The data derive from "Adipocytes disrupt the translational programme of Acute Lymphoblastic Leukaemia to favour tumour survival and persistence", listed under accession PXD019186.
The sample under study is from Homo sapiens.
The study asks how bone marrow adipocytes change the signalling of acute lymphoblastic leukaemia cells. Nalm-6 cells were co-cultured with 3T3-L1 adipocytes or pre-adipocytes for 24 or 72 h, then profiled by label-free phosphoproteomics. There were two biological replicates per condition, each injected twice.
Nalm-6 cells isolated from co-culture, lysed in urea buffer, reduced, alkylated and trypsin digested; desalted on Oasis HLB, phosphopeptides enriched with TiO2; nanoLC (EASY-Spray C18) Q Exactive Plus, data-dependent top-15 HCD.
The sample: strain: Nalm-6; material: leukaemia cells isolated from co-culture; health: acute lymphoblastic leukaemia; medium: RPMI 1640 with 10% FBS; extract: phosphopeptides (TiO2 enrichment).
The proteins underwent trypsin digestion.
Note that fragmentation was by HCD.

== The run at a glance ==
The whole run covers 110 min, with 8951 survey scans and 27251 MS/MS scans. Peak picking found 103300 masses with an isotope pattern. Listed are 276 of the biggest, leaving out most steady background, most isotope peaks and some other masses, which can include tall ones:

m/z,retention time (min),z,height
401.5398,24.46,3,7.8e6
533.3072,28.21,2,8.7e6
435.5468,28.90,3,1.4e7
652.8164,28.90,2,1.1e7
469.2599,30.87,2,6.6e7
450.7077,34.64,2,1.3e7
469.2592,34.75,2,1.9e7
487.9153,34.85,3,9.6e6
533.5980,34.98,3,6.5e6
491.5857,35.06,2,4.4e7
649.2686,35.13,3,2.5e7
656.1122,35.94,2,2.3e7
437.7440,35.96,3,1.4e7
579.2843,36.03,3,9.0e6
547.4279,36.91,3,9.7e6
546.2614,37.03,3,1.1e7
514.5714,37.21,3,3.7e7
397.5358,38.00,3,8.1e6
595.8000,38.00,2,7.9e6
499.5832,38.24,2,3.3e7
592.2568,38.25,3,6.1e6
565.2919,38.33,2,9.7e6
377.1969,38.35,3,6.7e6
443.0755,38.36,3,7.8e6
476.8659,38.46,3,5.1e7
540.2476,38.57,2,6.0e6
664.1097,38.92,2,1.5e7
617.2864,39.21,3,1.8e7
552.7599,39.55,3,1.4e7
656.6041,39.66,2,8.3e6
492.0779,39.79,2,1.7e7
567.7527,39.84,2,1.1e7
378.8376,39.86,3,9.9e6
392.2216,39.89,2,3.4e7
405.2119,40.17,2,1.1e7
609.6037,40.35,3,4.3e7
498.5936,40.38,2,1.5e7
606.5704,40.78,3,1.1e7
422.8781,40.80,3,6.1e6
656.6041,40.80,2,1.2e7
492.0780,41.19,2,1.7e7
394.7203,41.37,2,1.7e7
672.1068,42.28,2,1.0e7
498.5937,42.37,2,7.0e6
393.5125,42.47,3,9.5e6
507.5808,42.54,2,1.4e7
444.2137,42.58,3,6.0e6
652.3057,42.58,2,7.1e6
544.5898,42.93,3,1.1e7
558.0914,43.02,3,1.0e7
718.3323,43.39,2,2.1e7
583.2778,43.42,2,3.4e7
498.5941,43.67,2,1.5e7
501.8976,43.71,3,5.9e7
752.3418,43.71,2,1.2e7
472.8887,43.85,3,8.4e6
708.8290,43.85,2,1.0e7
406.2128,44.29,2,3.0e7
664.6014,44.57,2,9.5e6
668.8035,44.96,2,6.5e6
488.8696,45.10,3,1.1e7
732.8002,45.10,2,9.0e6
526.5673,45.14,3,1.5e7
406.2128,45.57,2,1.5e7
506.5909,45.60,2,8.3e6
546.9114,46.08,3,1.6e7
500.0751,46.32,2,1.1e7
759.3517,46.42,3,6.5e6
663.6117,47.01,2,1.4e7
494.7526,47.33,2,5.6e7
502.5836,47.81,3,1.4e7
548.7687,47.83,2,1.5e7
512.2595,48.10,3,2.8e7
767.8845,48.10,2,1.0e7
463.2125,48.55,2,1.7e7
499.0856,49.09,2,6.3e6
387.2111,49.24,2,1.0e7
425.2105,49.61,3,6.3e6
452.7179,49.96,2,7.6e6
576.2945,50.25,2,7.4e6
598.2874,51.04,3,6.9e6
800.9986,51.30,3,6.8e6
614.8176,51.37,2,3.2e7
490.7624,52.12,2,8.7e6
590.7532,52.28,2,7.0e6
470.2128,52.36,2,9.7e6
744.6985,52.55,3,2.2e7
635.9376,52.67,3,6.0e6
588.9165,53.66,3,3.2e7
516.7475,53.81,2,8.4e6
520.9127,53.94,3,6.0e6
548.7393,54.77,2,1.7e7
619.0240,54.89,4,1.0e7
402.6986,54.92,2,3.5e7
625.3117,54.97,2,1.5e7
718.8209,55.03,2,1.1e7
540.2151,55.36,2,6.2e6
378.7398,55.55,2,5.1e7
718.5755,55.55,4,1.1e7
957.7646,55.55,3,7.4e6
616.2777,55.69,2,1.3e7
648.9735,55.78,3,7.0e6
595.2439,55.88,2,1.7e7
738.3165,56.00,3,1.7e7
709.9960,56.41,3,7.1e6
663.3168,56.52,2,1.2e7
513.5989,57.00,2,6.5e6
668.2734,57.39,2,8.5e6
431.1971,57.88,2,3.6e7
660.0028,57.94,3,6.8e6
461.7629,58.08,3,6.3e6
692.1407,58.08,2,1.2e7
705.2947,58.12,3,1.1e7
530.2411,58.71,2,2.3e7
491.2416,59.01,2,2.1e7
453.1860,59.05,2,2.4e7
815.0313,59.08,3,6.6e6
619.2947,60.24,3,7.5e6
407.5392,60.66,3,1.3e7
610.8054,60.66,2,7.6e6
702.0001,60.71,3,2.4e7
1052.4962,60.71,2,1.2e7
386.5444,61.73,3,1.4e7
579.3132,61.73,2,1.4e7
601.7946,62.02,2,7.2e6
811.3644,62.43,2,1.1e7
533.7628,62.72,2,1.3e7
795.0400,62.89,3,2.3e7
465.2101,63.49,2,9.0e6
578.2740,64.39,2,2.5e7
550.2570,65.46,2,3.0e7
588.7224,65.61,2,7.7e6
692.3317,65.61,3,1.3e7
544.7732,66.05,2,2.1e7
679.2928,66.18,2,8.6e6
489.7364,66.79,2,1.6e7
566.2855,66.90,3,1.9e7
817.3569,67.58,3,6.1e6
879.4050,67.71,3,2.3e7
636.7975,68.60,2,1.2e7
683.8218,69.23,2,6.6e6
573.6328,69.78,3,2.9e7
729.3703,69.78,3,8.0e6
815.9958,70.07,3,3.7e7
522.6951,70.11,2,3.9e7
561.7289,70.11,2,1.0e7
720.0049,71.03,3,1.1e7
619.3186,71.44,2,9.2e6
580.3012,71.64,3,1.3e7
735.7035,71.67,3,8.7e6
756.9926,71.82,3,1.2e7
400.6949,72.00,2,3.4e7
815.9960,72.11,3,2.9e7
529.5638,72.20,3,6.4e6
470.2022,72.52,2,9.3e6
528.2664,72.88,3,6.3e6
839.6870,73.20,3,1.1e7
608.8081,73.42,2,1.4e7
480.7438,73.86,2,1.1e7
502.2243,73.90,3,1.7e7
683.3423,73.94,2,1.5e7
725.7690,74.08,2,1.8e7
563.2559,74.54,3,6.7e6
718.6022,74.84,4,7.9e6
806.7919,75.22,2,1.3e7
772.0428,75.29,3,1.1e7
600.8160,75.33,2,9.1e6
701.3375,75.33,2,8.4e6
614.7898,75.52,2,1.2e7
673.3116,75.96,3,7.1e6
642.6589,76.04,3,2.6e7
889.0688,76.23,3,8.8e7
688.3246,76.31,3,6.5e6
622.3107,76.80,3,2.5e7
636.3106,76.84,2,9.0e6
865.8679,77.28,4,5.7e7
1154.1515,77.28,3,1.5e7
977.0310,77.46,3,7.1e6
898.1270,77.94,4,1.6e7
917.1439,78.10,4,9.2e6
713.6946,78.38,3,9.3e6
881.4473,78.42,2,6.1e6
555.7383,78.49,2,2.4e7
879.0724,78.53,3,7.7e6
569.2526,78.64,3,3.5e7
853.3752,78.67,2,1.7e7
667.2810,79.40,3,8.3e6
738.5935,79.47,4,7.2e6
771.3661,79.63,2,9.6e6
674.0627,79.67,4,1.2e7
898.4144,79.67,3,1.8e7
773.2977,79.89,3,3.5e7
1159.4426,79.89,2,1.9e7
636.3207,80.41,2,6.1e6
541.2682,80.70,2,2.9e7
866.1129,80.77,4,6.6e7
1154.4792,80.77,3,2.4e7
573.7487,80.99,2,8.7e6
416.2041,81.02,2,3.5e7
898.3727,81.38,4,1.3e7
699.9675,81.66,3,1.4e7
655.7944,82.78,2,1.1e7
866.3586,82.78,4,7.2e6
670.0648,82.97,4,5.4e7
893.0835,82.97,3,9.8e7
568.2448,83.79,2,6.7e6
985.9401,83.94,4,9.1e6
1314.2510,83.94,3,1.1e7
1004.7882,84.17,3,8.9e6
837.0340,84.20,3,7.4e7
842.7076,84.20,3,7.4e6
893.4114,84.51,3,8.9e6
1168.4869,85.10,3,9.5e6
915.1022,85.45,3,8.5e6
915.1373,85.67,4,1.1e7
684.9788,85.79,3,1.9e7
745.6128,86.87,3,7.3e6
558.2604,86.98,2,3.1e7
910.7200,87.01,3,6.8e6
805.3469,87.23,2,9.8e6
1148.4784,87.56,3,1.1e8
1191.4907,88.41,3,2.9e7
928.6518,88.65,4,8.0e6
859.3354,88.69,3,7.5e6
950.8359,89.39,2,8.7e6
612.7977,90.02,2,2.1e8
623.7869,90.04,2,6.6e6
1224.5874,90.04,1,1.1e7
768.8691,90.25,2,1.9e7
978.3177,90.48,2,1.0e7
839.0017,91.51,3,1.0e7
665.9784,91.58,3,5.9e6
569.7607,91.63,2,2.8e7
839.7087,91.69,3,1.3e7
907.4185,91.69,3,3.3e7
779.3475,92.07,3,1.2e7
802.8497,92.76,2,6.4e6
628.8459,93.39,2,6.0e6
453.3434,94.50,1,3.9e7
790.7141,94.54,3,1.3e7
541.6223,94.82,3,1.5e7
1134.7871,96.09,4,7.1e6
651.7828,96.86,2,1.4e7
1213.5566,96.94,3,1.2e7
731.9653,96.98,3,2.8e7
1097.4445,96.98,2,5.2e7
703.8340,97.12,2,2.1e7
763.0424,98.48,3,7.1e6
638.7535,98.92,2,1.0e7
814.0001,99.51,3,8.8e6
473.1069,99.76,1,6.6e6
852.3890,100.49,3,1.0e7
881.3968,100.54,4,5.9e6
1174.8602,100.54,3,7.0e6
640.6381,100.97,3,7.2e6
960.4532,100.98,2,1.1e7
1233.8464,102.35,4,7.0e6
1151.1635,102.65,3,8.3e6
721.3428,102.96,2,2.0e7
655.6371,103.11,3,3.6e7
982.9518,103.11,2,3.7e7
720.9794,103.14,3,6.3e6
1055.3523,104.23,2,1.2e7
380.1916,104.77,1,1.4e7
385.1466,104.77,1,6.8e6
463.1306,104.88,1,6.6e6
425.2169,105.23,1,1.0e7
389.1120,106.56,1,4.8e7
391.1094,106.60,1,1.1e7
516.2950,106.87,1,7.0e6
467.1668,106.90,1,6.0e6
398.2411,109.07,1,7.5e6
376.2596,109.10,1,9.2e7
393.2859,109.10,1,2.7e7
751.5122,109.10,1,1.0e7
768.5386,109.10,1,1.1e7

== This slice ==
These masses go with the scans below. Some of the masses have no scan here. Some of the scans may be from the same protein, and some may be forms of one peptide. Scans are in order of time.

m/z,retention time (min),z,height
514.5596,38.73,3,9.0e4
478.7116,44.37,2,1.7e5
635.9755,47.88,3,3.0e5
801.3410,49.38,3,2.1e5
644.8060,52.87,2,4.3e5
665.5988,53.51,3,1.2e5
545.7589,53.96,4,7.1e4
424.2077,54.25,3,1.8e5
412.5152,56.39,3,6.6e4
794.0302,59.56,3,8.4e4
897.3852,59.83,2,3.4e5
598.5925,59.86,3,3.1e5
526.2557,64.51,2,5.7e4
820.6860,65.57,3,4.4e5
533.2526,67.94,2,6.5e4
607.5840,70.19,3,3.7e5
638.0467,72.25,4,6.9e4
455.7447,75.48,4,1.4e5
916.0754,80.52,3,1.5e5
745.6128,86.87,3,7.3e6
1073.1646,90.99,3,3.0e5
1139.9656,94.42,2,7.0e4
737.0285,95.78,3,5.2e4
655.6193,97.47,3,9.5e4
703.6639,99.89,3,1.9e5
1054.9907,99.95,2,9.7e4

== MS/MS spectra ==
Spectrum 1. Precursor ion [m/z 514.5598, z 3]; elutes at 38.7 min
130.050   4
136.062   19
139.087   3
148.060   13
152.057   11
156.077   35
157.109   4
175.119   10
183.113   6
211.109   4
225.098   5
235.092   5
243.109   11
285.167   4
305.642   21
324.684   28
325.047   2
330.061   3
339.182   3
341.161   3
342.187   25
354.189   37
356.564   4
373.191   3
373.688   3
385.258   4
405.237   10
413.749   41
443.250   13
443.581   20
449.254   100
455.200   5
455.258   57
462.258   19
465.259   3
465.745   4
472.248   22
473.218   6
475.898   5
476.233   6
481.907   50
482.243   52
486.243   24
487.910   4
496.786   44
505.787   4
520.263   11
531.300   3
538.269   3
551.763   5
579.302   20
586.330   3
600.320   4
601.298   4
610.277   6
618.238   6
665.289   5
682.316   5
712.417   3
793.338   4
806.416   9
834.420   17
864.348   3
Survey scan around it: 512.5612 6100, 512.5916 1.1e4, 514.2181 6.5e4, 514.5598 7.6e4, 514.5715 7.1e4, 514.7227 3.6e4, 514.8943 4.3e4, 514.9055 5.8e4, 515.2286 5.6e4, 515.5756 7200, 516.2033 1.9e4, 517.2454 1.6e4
Interpreted peaks: 156.077 is y1 +H, 243.109 is y2 +S, 473.218 is y4 +MV, 610.277 is y5 +H, 305.642 is y5++, 341.161 is y6++ +A, 342.187 is b3 +RGQ, 225.098 is y2-H2O, 579.302 is b6-H3PO4, 834.420 is b9-H3PO4, 486.243 is b10-H3PO4++, 551.763 is b11-H3PO4++, 601.298 is b12-H3PO4++, 481.907 is precursor-H3PO4+++, 482.243 is precursor-H3PO4+++ isotope
First choice: RGQPAS[Phospho]PSAHMVSH, probable; or RGQPASPS[Phospho]AHMVSH, outside chance
Positional isomers that this scan does not fully resolve.

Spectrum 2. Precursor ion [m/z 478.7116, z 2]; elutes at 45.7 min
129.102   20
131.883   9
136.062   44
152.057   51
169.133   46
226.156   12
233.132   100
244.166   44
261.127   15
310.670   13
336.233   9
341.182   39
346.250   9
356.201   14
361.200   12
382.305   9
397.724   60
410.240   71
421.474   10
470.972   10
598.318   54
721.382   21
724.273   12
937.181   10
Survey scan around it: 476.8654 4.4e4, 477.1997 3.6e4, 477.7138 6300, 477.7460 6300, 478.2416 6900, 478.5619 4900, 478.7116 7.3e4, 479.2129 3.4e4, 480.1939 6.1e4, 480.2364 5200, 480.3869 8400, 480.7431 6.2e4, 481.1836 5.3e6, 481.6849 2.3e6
Interpreted peaks: 244.166 is y2 +PK, 261.127 is b2 +M[Oxidation]I, 129.102 is y1-H2O, 226.156 is y2-H2O, 410.240 is y4-H3PO4, 598.318 is y6-H3PO4, 356.201 is y7-H3PO4++, 233.132 is a2
First choice: M[Oxidation]ISTPS[Phospho]PK, probable; or M[Oxidation]IST[Phospho]PSPK, outside chance
Positional isomers that this scan does not fully resolve.

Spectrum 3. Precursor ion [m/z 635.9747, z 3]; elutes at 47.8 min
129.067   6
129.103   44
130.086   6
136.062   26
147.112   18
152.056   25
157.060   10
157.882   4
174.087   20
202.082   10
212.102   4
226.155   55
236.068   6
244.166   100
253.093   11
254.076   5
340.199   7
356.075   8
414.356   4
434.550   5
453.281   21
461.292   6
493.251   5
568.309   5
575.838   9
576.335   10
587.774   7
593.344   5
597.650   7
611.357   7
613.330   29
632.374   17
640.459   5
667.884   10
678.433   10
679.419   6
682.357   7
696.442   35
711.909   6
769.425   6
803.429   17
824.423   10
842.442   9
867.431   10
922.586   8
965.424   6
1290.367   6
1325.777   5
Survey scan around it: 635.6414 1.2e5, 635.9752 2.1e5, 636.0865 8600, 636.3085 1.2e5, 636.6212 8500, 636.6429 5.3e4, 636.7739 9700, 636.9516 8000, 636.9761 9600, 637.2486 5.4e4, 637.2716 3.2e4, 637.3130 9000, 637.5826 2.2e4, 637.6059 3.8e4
Interpreted peaks: 147.112 is y1 +K, 244.166 is y2 +P, 613.330 is y6, 965.424 is y9 +GQS[Phospho], 611.357 is b7, 842.442 is b10 +SGS, 129.103 is y1-H2O, 130.086 is y1-NH3, 226.155 is y2-H2O, 682.357 is y7-H3PO4, 867.431 is y9-H3PO4, 593.344 is b7-H2O, 824.423 is b10-H2O
First choice: KGSPGLASGSVGQS[Phospho]PNSAPK, probable

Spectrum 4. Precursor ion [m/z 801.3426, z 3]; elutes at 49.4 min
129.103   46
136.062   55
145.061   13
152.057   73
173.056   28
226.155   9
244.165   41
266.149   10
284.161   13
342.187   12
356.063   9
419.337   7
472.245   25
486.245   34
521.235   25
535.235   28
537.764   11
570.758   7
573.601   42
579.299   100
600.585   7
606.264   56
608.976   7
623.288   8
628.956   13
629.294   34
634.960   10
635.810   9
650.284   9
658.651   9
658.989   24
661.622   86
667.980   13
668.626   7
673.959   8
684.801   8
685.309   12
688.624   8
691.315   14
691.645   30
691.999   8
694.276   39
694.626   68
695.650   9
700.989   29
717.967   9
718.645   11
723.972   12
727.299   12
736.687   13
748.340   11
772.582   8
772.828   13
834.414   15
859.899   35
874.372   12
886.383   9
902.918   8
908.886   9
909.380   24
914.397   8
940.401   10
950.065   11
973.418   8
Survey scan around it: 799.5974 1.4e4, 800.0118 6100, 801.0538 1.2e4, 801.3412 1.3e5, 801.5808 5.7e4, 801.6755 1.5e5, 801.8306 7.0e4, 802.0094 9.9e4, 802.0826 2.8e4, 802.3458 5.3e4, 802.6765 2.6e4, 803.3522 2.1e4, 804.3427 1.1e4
Interpreted peaks: 342.187 is b3 +RGQ, 535.235 is b10++, 650.284 is b12++ +MV, 579.299 is b6-H3PO4, 834.414 is b9-H3PO4, 914.397 is b9-H2O, 486.245 is b10-H3PO4++, 684.801 is b13-H3PO4++, 908.886 is b17-H3PO4++
First choice: RGQPAS[Phospho]PSAHMVS[Phospho]HSHSPSVVS, favoured; or RGQPAS[Phospho]PSAHMVSHSHS[Phospho]PSVVS, outside chance
Positional isomers that this scan does not fully resolve.

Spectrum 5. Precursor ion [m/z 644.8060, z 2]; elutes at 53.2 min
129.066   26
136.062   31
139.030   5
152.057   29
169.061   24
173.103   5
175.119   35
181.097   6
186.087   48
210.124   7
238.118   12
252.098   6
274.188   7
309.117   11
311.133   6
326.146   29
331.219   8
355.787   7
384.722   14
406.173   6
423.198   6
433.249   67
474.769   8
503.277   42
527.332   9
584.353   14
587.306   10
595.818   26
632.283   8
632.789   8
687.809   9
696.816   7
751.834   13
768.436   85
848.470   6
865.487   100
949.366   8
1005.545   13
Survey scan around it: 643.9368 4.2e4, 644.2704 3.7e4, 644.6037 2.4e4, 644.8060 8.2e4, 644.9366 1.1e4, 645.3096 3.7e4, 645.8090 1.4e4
Interpreted peaks: 175.119 is y1 +R, 274.188 is y2 +V, 527.332 is y5 +PGV, 584.353 is y6 +G, 768.436 is y8 +PS, 384.722 is y8++, 865.487 is y9 +P, 433.249 is y9++, 186.087 is b2 +GQ, 848.470 is y9-NH3, 474.769 is y10-H3PO4++, 1005.545 is y11-H3PO4, 503.277 is y11-H3PO4++, 169.061 is b2-NH3, 326.146 is b4-H3PO4, 423.198 is b5-H3PO4, 595.818 is precursor-H3PO4++
First choice: GQGT[Phospho]PPSGPGVVR, secure

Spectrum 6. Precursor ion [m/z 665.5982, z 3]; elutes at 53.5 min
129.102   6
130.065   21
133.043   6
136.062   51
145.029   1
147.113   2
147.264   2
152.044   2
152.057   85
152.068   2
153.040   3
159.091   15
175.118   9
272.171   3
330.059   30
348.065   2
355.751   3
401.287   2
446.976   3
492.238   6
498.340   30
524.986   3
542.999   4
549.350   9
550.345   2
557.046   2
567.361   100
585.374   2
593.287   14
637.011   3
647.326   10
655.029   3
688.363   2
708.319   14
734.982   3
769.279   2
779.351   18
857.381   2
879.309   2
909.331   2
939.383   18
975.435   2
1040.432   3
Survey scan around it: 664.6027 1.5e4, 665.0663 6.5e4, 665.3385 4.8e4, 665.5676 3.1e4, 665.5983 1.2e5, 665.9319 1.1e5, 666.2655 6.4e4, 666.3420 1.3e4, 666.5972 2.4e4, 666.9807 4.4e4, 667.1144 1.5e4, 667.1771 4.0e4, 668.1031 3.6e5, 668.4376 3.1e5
Interpreted peaks: 175.118 is y1 +R, 492.238 is y4 +STE, 593.287 is y5 +T, 708.319 is y6 +D, 779.351 is y7 +A, 939.383 is y8 +C[Carbamidomethyl], 1040.432 is y9 +T, 769.279 is b7, 857.381 is b8-H3PO4, 133.043 is imm(C(cam)), 159.091 is imm(W)
First choice: KS[Phospho]PSSDSWTC[Carbamidomethyl]ADTSTER, uncertain; or KSPSSDS[Phospho]WTC[Carbamidomethyl]ADTSTER, outside chance; or KSPSS[Phospho]DSWTC[Carbamidomethyl]ADTSTER, outside chance; or KSPS[Phospho]SDSWTC[Carbamidomethyl]ADTSTER, outside chance
Positional isomers that this scan does not fully resolve.

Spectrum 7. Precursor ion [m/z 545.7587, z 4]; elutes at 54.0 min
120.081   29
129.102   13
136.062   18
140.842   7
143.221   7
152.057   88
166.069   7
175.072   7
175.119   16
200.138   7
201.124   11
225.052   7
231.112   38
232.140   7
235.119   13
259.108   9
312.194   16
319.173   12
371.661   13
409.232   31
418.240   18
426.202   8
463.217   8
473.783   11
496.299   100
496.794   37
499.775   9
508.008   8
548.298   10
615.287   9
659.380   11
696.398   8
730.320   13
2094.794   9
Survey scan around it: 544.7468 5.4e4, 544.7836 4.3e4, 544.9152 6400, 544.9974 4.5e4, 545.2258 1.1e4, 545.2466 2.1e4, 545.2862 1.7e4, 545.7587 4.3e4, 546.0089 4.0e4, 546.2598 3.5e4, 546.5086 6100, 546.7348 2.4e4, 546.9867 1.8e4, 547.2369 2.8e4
Interpreted peaks: 175.119 is y1 +R, 232.140 is y2 +G, 319.173 is y3 +S, 418.240 is y4 +V, 659.380 is y6 +LQ, 499.775 is y9++ +HTT, 548.298 is y10++ +P, 696.398 is y13++ +PAK, 259.108 is b2-NH3, 120.081 is imm(F)
First choice: QFDSSGS[Phospho]PAKPHTTLQVSGR, uncertain; or QFDS[Phospho]SGSPAKPHTTLQVSGR, outside chance; or QFDSS[Phospho]GSPAKPHTTLQVSGR, outside chance
Positional isomers that this scan does not fully resolve.

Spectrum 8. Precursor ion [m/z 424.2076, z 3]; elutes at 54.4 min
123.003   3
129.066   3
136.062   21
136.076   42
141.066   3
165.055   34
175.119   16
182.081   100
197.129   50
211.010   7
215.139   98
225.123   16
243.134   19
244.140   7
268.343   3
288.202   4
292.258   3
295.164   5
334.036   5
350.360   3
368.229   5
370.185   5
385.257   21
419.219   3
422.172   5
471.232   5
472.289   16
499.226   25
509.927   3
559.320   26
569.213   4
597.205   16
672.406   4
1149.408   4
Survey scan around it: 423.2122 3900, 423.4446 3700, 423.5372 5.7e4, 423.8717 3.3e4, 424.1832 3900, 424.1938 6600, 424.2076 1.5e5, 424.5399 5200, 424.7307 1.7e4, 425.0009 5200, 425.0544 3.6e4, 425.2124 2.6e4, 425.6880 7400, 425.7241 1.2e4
Interpreted peaks: 175.119 is y1 +R, 288.202 is y2 +L, 385.257 is y3 +P, 472.289 is y4 +S, 559.320 is y5 +S, 672.406 is y6 +L, 244.140 is b2 +RS, 597.205 is b5 +S[Phospho]GE, 368.229 is y3-NH3, 370.185 is b4-H3PO4, 499.226 is b5-H3PO4, 569.213 is a5
First choice: RSS[Phospho]GELSSPLR via the M+2 peak, probable; or RS[Phospho]SGELSSPLR via the M+2 peak, outside chance
Positional isomers that this scan does not fully resolve.

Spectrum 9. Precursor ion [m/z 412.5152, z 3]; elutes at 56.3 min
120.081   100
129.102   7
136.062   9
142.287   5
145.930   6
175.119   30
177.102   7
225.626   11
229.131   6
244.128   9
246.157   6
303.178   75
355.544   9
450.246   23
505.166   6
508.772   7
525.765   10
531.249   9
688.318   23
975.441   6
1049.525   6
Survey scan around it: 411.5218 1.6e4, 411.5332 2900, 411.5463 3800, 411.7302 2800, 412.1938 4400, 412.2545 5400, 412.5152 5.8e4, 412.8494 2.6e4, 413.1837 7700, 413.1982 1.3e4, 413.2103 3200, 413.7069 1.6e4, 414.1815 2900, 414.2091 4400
Interpreted peaks: 175.119 is y1 +R, 246.157 is y2 +A, 303.178 is y3 +G, 450.246 is y4 +F, 225.626 is y4++, 229.131 is y2-NH3, 525.765 is y10-H3PO4++, 688.318 is b7-H3PO4, 120.081 is imm(F)
First choice: SNRFS[Phospho]GGFGAR, probable; or S[Phospho]NRFSGGFGAR, outside chance
Positional isomers that this scan does not fully resolve.

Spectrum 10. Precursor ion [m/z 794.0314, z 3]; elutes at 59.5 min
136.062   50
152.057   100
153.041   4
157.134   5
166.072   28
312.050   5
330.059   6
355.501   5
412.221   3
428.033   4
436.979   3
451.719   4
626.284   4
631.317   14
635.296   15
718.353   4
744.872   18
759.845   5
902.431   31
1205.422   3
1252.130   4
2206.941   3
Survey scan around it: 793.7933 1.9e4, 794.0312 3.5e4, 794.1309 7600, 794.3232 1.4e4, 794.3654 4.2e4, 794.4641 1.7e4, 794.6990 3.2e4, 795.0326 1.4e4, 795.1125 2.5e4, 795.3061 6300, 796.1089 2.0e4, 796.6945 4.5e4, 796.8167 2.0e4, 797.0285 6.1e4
Interpreted peaks: 631.317 is y6, 718.353 is y7 +S, 902.431 is y9 +PS, 451.719 is y9++, 635.296 is y14-H3PO4++, 412.221 is b5-H2O, 157.134 is a2
First choice: ALSSAVQASPTSPGGS[Phospho]PSSPSSGQR, outside chance; or ALSSAVQASPTS[Phospho]PGGSPSSPSSGQR, outside chance
Positional isomers that this scan does not fully resolve.

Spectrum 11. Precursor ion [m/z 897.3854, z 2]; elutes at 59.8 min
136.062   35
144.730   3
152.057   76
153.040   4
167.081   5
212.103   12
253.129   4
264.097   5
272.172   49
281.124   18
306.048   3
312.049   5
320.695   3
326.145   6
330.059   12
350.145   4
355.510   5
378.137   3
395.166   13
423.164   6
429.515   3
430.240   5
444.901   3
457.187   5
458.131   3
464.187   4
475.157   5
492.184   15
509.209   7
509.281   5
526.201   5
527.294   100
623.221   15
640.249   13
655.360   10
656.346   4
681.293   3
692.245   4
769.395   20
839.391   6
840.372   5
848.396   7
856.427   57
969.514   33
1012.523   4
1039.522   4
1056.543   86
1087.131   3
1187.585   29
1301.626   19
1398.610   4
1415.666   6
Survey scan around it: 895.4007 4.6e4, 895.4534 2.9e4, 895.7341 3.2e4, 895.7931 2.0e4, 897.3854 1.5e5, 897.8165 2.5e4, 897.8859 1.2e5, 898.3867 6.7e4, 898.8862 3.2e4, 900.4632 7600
Interpreted peaks: 272.172 is y2 +PR, 430.240 is y4 +GT, 527.294 is y5 +P, 769.395 is y7 +NQ, 856.427 is y8 +S, 969.514 is y9 +L, 1056.543 is y10 +S, 1187.585 is y11 +M, 1301.626 is y12 +N, 1415.666 is y13 +N, 840.372 is y15++ +S[Phospho]P, 509.281 is y5-H2O, 1039.522 is y10-NH3, 281.124 is b3-H3PO4, 395.166 is b4-H3PO4, 509.209 is b5-H3PO4, 640.249 is b6-H3PO4, 848.396 is precursor-H3PO4++, 212.103 is internal PN, 326.145 is internal PNN, 457.187 is internal PNNM
First choice: NS[Phospho]PNNMSLSNQPGTPR, secure

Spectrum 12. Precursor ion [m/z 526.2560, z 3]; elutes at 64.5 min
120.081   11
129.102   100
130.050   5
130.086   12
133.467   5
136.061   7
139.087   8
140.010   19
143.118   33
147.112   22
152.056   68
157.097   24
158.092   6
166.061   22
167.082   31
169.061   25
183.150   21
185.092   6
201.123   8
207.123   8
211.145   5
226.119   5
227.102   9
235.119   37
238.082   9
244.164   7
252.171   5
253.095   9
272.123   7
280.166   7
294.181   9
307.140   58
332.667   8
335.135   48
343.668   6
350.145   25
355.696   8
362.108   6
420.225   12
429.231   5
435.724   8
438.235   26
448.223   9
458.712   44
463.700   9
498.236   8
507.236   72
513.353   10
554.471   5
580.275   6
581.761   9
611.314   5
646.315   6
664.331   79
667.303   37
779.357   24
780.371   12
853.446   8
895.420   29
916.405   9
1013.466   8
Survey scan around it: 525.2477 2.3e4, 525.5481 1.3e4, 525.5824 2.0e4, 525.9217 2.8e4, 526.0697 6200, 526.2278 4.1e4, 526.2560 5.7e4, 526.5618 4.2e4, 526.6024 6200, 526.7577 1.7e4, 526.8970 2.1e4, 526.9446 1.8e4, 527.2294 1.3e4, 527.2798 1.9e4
Interpreted peaks: no ion series assigned
First choice: no reliable match

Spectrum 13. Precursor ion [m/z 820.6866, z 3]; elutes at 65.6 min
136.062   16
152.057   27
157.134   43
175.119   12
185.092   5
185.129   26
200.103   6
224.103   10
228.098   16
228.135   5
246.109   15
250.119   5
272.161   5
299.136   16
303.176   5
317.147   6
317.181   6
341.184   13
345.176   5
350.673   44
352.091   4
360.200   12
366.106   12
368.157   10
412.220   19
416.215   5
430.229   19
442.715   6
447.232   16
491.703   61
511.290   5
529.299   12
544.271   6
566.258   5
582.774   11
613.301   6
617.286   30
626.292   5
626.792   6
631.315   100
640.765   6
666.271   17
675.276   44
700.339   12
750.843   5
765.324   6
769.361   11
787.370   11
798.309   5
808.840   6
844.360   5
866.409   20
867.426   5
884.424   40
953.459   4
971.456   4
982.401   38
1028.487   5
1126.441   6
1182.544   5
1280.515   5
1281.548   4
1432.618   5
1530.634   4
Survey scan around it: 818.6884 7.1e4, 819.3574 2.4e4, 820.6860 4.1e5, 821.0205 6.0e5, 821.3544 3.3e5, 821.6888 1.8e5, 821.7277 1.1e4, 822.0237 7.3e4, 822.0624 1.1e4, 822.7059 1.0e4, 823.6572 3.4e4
Interpreted peaks: 175.119 is y1 +R, 303.176 is y2 +Q, 360.200 is y3 +G, 447.232 is y4 +S, 631.315 is y6 +PS, 798.309 is y7 +S[Phospho], 982.401 is y9 +PS, 491.703 is y9++, 1126.441 is y11 +GS, 1280.515 is y13 +PG, 640.765 is y13++, 185.129 is b2 +AL, 272.161 is b3 +S, 430.229 is b5 +SA, 529.299 is b6 +V, 613.301 is y6-H2O, 700.339 is y7-H3PO4, 350.673 is y7-H3PO4++, 787.370 is y8-H3PO4, 884.424 is y9-H3PO4, 442.715 is y9-H3PO4++, 971.456 is y10-H3PO4, 1182.544 is y13-H3PO4, 675.276 is y14-H3PO4++, 341.184 is b4-H2O, 412.220 is b5-H2O, 511.290 is b6-H2O, 157.134 is a2, 185.092 is internal SP, 200.103 is internal QA, 228.098 is internal SSA-H2O, 228.135 is internal VQ, 246.109 is internal SSA, 299.136 is internal PGGS, 345.176 is internal SSAV, 352.091 is internal PSS[Phospho], 366.106 is internal PTS[Phospho]
First choice: ALSSAVQASPTS[Phospho]PGGSPSS[Phospho]PSSGQR, favoured; or ALSSAVQAS[Phospho]PTSPGGSPSS[Phospho]PSSGQR, outside chance
Positional isomers that this scan does not fully resolve.

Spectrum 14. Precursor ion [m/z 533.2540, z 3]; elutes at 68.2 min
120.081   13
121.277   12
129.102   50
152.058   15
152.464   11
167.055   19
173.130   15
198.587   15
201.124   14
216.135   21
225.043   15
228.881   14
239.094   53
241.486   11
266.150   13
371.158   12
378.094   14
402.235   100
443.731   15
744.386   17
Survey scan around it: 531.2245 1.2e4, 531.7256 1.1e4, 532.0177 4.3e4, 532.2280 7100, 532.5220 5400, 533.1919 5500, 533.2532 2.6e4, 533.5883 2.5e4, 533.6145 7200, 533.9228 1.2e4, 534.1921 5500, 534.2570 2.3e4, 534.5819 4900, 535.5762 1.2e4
Interpreted peaks: 402.235 is y4, 744.386 is y7 +ENV, 201.124 is b2 +SI, 129.102 is y1-H2O, 216.135 is y2-H2O, 173.130 is a2
First choice: SISLS[Phospho]QSAENVPASK, outside chance; or SIS[Phospho]LSQSAENVPASK, outside chance; or SISLSQS[Phospho]AENVPASK, outside chance
Positional isomers that this scan does not fully resolve.

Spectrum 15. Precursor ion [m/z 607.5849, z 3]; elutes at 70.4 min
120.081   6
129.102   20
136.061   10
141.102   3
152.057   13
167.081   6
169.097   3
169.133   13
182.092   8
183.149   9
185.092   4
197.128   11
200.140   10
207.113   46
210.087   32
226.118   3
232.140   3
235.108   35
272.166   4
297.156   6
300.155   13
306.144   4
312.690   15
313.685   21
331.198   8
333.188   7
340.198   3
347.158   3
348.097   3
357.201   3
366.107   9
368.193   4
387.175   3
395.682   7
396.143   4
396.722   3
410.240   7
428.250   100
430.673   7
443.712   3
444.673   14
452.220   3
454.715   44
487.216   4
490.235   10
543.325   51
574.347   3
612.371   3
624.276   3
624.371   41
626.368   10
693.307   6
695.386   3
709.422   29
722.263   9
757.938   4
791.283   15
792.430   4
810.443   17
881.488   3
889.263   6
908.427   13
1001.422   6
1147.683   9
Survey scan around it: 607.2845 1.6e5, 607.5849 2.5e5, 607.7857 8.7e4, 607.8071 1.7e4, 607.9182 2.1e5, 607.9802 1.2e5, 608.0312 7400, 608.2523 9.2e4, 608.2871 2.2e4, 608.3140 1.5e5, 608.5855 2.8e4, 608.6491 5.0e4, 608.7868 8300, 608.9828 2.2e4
Interpreted peaks: 331.198 is y3 +PSK, 428.250 is y4 +P, 624.371 is y6 +PV, 312.690 is y6++, 129.102 is y1-H2O, 410.240 is y4-H2O, 722.263 is b6-H3PO4, 889.263 is b7-H3PO4
First choice: S[Phospho]QSRS[Phospho]NS[Phospho]PLPVPPSK, uncertain; or S[Phospho]QS[Phospho]RSNS[Phospho]PLPVPPSK, outside chance; or SQS[Phospho]RS[Phospho]NS[Phospho]PLPVPPSK, outside chance
Positional isomers that this scan does not fully resolve.

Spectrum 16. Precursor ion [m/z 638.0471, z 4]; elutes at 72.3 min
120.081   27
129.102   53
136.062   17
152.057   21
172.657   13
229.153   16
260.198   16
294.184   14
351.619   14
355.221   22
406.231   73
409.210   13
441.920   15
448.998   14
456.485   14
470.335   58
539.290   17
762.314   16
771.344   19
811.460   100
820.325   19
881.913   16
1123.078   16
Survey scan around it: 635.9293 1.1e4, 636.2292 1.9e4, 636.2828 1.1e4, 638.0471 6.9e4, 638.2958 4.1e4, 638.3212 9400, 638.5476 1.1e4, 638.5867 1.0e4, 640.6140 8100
Interpreted peaks: 260.198 is y2 +LK, 470.335 is y4 +PL, 811.460 is y7 +PED, 406.231 is y7++, 820.325 is b15++, 129.102 is y1-H2O, 771.344 is b15-H3PO4++
First choice: KVS[Phospho]GDSSHTETTAEEVPEDPLLK, outside chance; or KVSGDS[Phospho]SHTETTAEEVPEDPLLK, outside chance; or KVSGDSS[Phospho]HTETTAEEVPEDPLLK, outside chance; or KVSGDSSHTETT[Phospho]AEEVPEDPLLK, outside chance
Positional isomers that this scan does not fully resolve.

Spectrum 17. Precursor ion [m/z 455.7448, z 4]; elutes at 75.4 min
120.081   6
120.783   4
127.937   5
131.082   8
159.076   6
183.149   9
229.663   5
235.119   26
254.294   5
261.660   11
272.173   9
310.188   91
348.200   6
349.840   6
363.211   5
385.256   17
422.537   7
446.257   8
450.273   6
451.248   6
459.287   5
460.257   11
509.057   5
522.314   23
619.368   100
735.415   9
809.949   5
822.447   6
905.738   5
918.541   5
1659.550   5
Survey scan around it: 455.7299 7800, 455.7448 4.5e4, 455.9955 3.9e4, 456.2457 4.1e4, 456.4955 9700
Interpreted peaks: 272.173 is y2 +PR, 385.256 is y3 +I, 522.314 is y4 +H, 261.660 is y4++, 619.368 is y5 +P, 310.188 is y5++, 159.076 is b2 +AS, 822.447 is y14-H2O++, 131.082 is a2, 235.119 is internal PH, 348.200 is internal IPH
First choice: ASTRPPTLS[Phospho]PIPHIPR, favoured; or ASTRPPT[Phospho]LSPIPHIPR, outside chance
Positional isomers that this scan does not fully resolve.

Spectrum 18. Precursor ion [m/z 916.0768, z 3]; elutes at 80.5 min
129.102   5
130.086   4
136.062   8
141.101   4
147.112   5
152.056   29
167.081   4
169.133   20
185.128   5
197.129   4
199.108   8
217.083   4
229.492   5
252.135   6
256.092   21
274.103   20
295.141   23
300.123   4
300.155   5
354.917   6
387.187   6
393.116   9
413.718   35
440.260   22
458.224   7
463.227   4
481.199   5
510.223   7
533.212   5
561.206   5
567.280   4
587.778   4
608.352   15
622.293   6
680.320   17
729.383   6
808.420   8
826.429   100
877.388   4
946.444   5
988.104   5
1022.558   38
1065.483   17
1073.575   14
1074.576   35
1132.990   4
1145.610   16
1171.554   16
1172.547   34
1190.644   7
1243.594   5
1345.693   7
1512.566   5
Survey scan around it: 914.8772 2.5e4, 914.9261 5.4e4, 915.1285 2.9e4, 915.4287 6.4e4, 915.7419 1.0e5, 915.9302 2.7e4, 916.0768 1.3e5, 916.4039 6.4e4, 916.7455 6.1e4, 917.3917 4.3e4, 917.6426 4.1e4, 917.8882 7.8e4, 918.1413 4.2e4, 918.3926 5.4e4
Interpreted peaks: 147.112 is y1 +K, 729.383 is y7, 826.429 is y8 +P, 413.718 is y8++, 1022.558 is y10 +PV, 1190.644 is y12 +PA, 199.108 is b2 +TP, 300.155 is b3 +T, 129.102 is y1-H2O, 130.086 is y1-NH3, 808.420 is y8-H2O, 567.280 is b6-H3PO4, 1065.483 is b11-H3PO4, 256.092 is internal GDT-H2O, 274.103 is internal GDT, 393.116 is internal PNT[Phospho], 510.223 is internal PPAED, 561.206 is internal PNT[Phospho]PA
First choice: TPTPST[Phospho]PGDTQPNT[Phospho]PAPVPPAEDGIK via the M+1 peak, uncertain; or TPTPS[Phospho]TPGDTQPNT[Phospho]PAPVPPAEDGIK via the M+1 peak, outside chance; or TPTPSTPGDT[Phospho]QPNT[Phospho]PAPVPPAEDGIK via the M+1 peak, outside chance
Positional isomers that this scan does not fully resolve.

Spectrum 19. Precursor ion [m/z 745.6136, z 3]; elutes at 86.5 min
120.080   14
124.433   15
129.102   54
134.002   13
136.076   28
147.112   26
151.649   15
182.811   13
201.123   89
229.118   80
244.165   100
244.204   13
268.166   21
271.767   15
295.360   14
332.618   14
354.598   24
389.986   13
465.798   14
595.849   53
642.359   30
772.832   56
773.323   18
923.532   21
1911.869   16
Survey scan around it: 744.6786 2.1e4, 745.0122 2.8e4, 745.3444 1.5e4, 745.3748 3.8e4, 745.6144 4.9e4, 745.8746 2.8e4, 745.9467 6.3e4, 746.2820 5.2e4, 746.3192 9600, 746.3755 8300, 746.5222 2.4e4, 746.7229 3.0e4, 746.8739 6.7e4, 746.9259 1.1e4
Interpreted peaks: 147.112 is y1 +K, 244.165 is y2 +P, 773.323 is y13++, 229.118 is b2 +VE, 129.102 is y1-H2O, 201.123 is a2, 120.080 is imm(F), 136.076 is imm(Y)
First choice: VEMYS[Phospho]GS[Phospho]DDDDDFNKLPK, outside chance; or VEMY[Phospho]SGS[Phospho]DDDDDFNKLPK, outside chance; or VEMY[Phospho]S[Phospho]GSDDDDDFNKLPK, outside chance
Positional isomers that this scan does not fully resolve.

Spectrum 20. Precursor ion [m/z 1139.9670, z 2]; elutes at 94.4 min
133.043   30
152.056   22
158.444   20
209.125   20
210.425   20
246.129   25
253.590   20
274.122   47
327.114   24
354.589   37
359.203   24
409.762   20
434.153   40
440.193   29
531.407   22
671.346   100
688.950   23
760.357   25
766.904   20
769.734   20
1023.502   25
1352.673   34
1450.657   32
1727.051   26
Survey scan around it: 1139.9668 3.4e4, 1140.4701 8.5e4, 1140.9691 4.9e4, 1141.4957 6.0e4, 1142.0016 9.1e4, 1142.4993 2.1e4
Interpreted peaks: 359.203 is y3 +SPR, 671.346 is y6 +PQS, 274.122 is b2 +C[Carbamidomethyl]I, 434.153 is b3 +C[Carbamidomethyl], 1023.502 is y10-H3PO4, 1450.657 is y13-H3PO4, 133.043 is a1, 246.129 is a2
First choice: C[Carbamidomethyl]IC[Carbamidomethyl]PSLPYS[Phospho]PVSS[Phospho]PQSSPR, uncertain; or C[Carbamidomethyl]IC[Carbamidomethyl]PSLPY[Phospho]SPVSS[Phospho]PQSSPR, outside chance; or C[Carbamidomethyl]IC[Carbamidomethyl]PSLPYS[Phospho]PVS[Phospho]SPQSSPR, outside chance; or C[Carbamidomethyl]IC[Carbamidomethyl]PSLPYSPVS[Phospho]S[Phospho]PQSSPR, outside chance
Positional isomers that this scan does not fully resolve.

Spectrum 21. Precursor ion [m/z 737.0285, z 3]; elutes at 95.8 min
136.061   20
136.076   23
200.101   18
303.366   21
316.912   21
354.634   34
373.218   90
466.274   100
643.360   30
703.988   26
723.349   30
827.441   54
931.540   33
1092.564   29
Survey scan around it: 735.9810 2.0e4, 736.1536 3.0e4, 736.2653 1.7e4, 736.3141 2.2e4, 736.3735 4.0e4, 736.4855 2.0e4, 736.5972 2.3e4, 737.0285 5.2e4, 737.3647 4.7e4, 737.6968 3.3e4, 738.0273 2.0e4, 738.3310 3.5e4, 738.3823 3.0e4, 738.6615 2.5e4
Interpreted peaks: 466.274 is y4, 931.540 is y9, 827.441 is y16++
First choice: STS[Phospho]SIPPSPLAC[Carbamidomethyl]PPISAPPPR, outside chance; or S[Phospho]TSSIPPSPLAC[Carbamidomethyl]PPISAPPPR, outside chance; or STSS[Phospho]IPPSPLAC[Carbamidomethyl]PPISAPPPR, outside chance; or ST[Phospho]SSIPPSPLAC[Carbamidomethyl]PPISAPPPR, outside chance
Positional isomers that this scan does not fully resolve.

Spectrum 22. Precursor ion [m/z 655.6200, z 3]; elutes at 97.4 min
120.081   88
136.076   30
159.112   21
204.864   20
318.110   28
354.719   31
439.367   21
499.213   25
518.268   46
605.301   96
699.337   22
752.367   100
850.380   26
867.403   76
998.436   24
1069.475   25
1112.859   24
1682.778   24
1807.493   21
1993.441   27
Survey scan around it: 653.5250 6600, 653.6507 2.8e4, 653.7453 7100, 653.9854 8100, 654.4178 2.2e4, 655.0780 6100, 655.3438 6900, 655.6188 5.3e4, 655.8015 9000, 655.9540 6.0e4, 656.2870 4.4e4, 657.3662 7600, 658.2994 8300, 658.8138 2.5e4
Interpreted peaks: 518.268 is y5, 605.301 is y6 +S, 752.367 is y7 +F, 867.403 is y8 +D, 998.436 is y9 +M, 1069.475 is y10 +A, 499.213 is b5-H3PO4, 699.337 is b7-H3PO4, 318.110 is internal AMD, 120.081 is imm(F)
First choice: S[Phospho]VSENSLVAMDFSGQTGR, uncertain; or SVS[Phospho]ENSLVAMDFSGQTGR, outside chance; or SVSENS[Phospho]LVAMDFSGQTGR, outside chance
Positional isomers that this scan does not fully resolve.

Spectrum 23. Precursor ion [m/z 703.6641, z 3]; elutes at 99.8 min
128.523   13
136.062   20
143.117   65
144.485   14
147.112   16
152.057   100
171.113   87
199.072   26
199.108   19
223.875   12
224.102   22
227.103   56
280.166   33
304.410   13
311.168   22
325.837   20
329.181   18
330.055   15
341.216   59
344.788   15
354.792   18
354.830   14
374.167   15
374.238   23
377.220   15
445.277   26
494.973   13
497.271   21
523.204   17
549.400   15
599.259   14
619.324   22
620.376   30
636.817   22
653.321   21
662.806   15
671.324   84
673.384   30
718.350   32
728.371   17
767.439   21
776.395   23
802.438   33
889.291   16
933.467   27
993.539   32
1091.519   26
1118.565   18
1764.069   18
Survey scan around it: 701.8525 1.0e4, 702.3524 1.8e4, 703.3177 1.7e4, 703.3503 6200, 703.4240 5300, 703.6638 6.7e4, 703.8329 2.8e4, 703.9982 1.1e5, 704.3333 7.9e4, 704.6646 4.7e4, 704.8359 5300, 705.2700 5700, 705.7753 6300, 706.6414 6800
Interpreted peaks: 147.112 is y1 +K, 374.238 is y4 +GAV, 445.277 is y5 +A, 673.384 is y7 +EV, 802.438 is y8 +E, 933.467 is y9 +M, 1118.565 is y11 +GQ, 636.817 is y13++ +PG, 171.113 is b2 +VA, 329.181 is b4 +AS, 671.324 is y14-H3PO4++, 776.395 is y16-H3PO4++, 311.168 is b4-H2O, 143.117 is a2
First choice: VAASMPLS[Phospho]PGGQMEEVAGAVK, secure

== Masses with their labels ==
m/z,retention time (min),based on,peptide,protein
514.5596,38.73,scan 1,RGQPAS[Phospho]PSAHMVSH (site uncertain),VGLL4
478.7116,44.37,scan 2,M[Oxidation]ISTPS[Phospho]PK (site uncertain),NCBP3
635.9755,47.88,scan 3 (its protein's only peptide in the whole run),KGSPGLASGSVGQS[Phospho]PNSAPK,SCARF1 (rests on one peptide)
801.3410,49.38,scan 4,RGQPAS[Phospho]PSAHMVS[Phospho]HSHSPSVVS (uncertain),"VGLL4, if the peptide is right"
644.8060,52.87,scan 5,GQGT[Phospho]PPSGPGVVR,KMT2B
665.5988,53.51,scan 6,KS[Phospho]PSSDSWTC[Carbamidomethyl]ADTSTER (site uncertain),ARFGAP1
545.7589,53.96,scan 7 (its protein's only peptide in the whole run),QFDSSGS[Phospho]PAKPHTTLQVSGR (site uncertain),PALB2 (rests on one peptide)
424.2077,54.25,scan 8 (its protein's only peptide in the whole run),RSS[Phospho]GELSSPLR via the M+2 peak (site uncertain),SCARF1 (rests on one peptide)
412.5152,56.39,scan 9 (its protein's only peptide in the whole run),SNRFS[Phospho]GGFGAR (site uncertain),DDX3Y (rests on one peptide)
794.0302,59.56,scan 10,ALSSAVQASPTSPGGS[Phospho]PSSPSSGQR (only a guess),"KMT2A, if the peptide is right"
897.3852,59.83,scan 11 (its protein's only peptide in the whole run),NS[Phospho]PNNMSLSNQPGTPR,SSBP2 (rests on one peptide)
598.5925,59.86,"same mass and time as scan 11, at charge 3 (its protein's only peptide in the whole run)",NS[Phospho]PNNMSLSNQPGTPR,SSBP2 (rests on one peptide)
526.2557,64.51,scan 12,not assigned,-
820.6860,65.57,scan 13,ALSSAVQASPTS[Phospho]PGGSPSS[Phospho]PSSGQR (site uncertain),KMT2A
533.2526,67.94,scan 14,SISLS[Phospho]QSAENVPASK (only a guess),"RIC1, if the peptide is right"
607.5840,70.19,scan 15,S[Phospho]QSRS[Phospho]NS[Phospho]PLPVPPSK (site uncertain),SRSF6
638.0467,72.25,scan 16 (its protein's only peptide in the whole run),KVS[Phospho]GDSSHTETTAEEVPEDPLLK (only a guess),"BCOR, if the peptide is right (rests on one peptide)"
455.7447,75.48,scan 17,ASTRPPTLS[Phospho]PIPHIPR (site uncertain),RB1
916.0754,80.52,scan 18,TPTPST[Phospho]PGDTQPNT[Phospho]PAPVPPAEDGIK via the M+1 peak (site uncertain),CHD4
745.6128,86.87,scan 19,VEMYS[Phospho]GS[Phospho]DDDDDFNKLPK (only a guess),"EIF5B, if the peptide is right"
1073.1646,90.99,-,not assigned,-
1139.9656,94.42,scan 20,C[Carbamidomethyl]IC[Carbamidomethyl]PSLPYS[Phospho]PVSS[Phospho]PQSSPR (uncertain),"CAMKK2, if the peptide is right"
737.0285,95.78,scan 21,STS[Phospho]SIPPSPLAC[Carbamidomethyl]PPISAPPPR (only a guess),"MAST3, if the peptide is right"
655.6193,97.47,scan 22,S[Phospho]VSENSLVAMDFSGQTGR (site uncertain),GRB10
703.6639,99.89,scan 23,VAASMPLS[Phospho]PGGQMEEVAGAVK,KMT2B
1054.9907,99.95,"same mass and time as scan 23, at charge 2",VAASMPLS[Phospho]PGGQMEEVAGAVK,KMT2B

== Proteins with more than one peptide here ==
- Scans 3 and 8: 2 peptides of Scavenger receptor class F member 1 (SCARF1, Q14162). These scans cover residues 604-614 and 740-759 of its 830 residues.
- Scans 5 and 23: 2 peptides of Histone-lysine N-methyltransferase 2B (KMT2B, Q9UMN6). These scans cover residues 814-834 and 2080-2092 of its 2715 residues.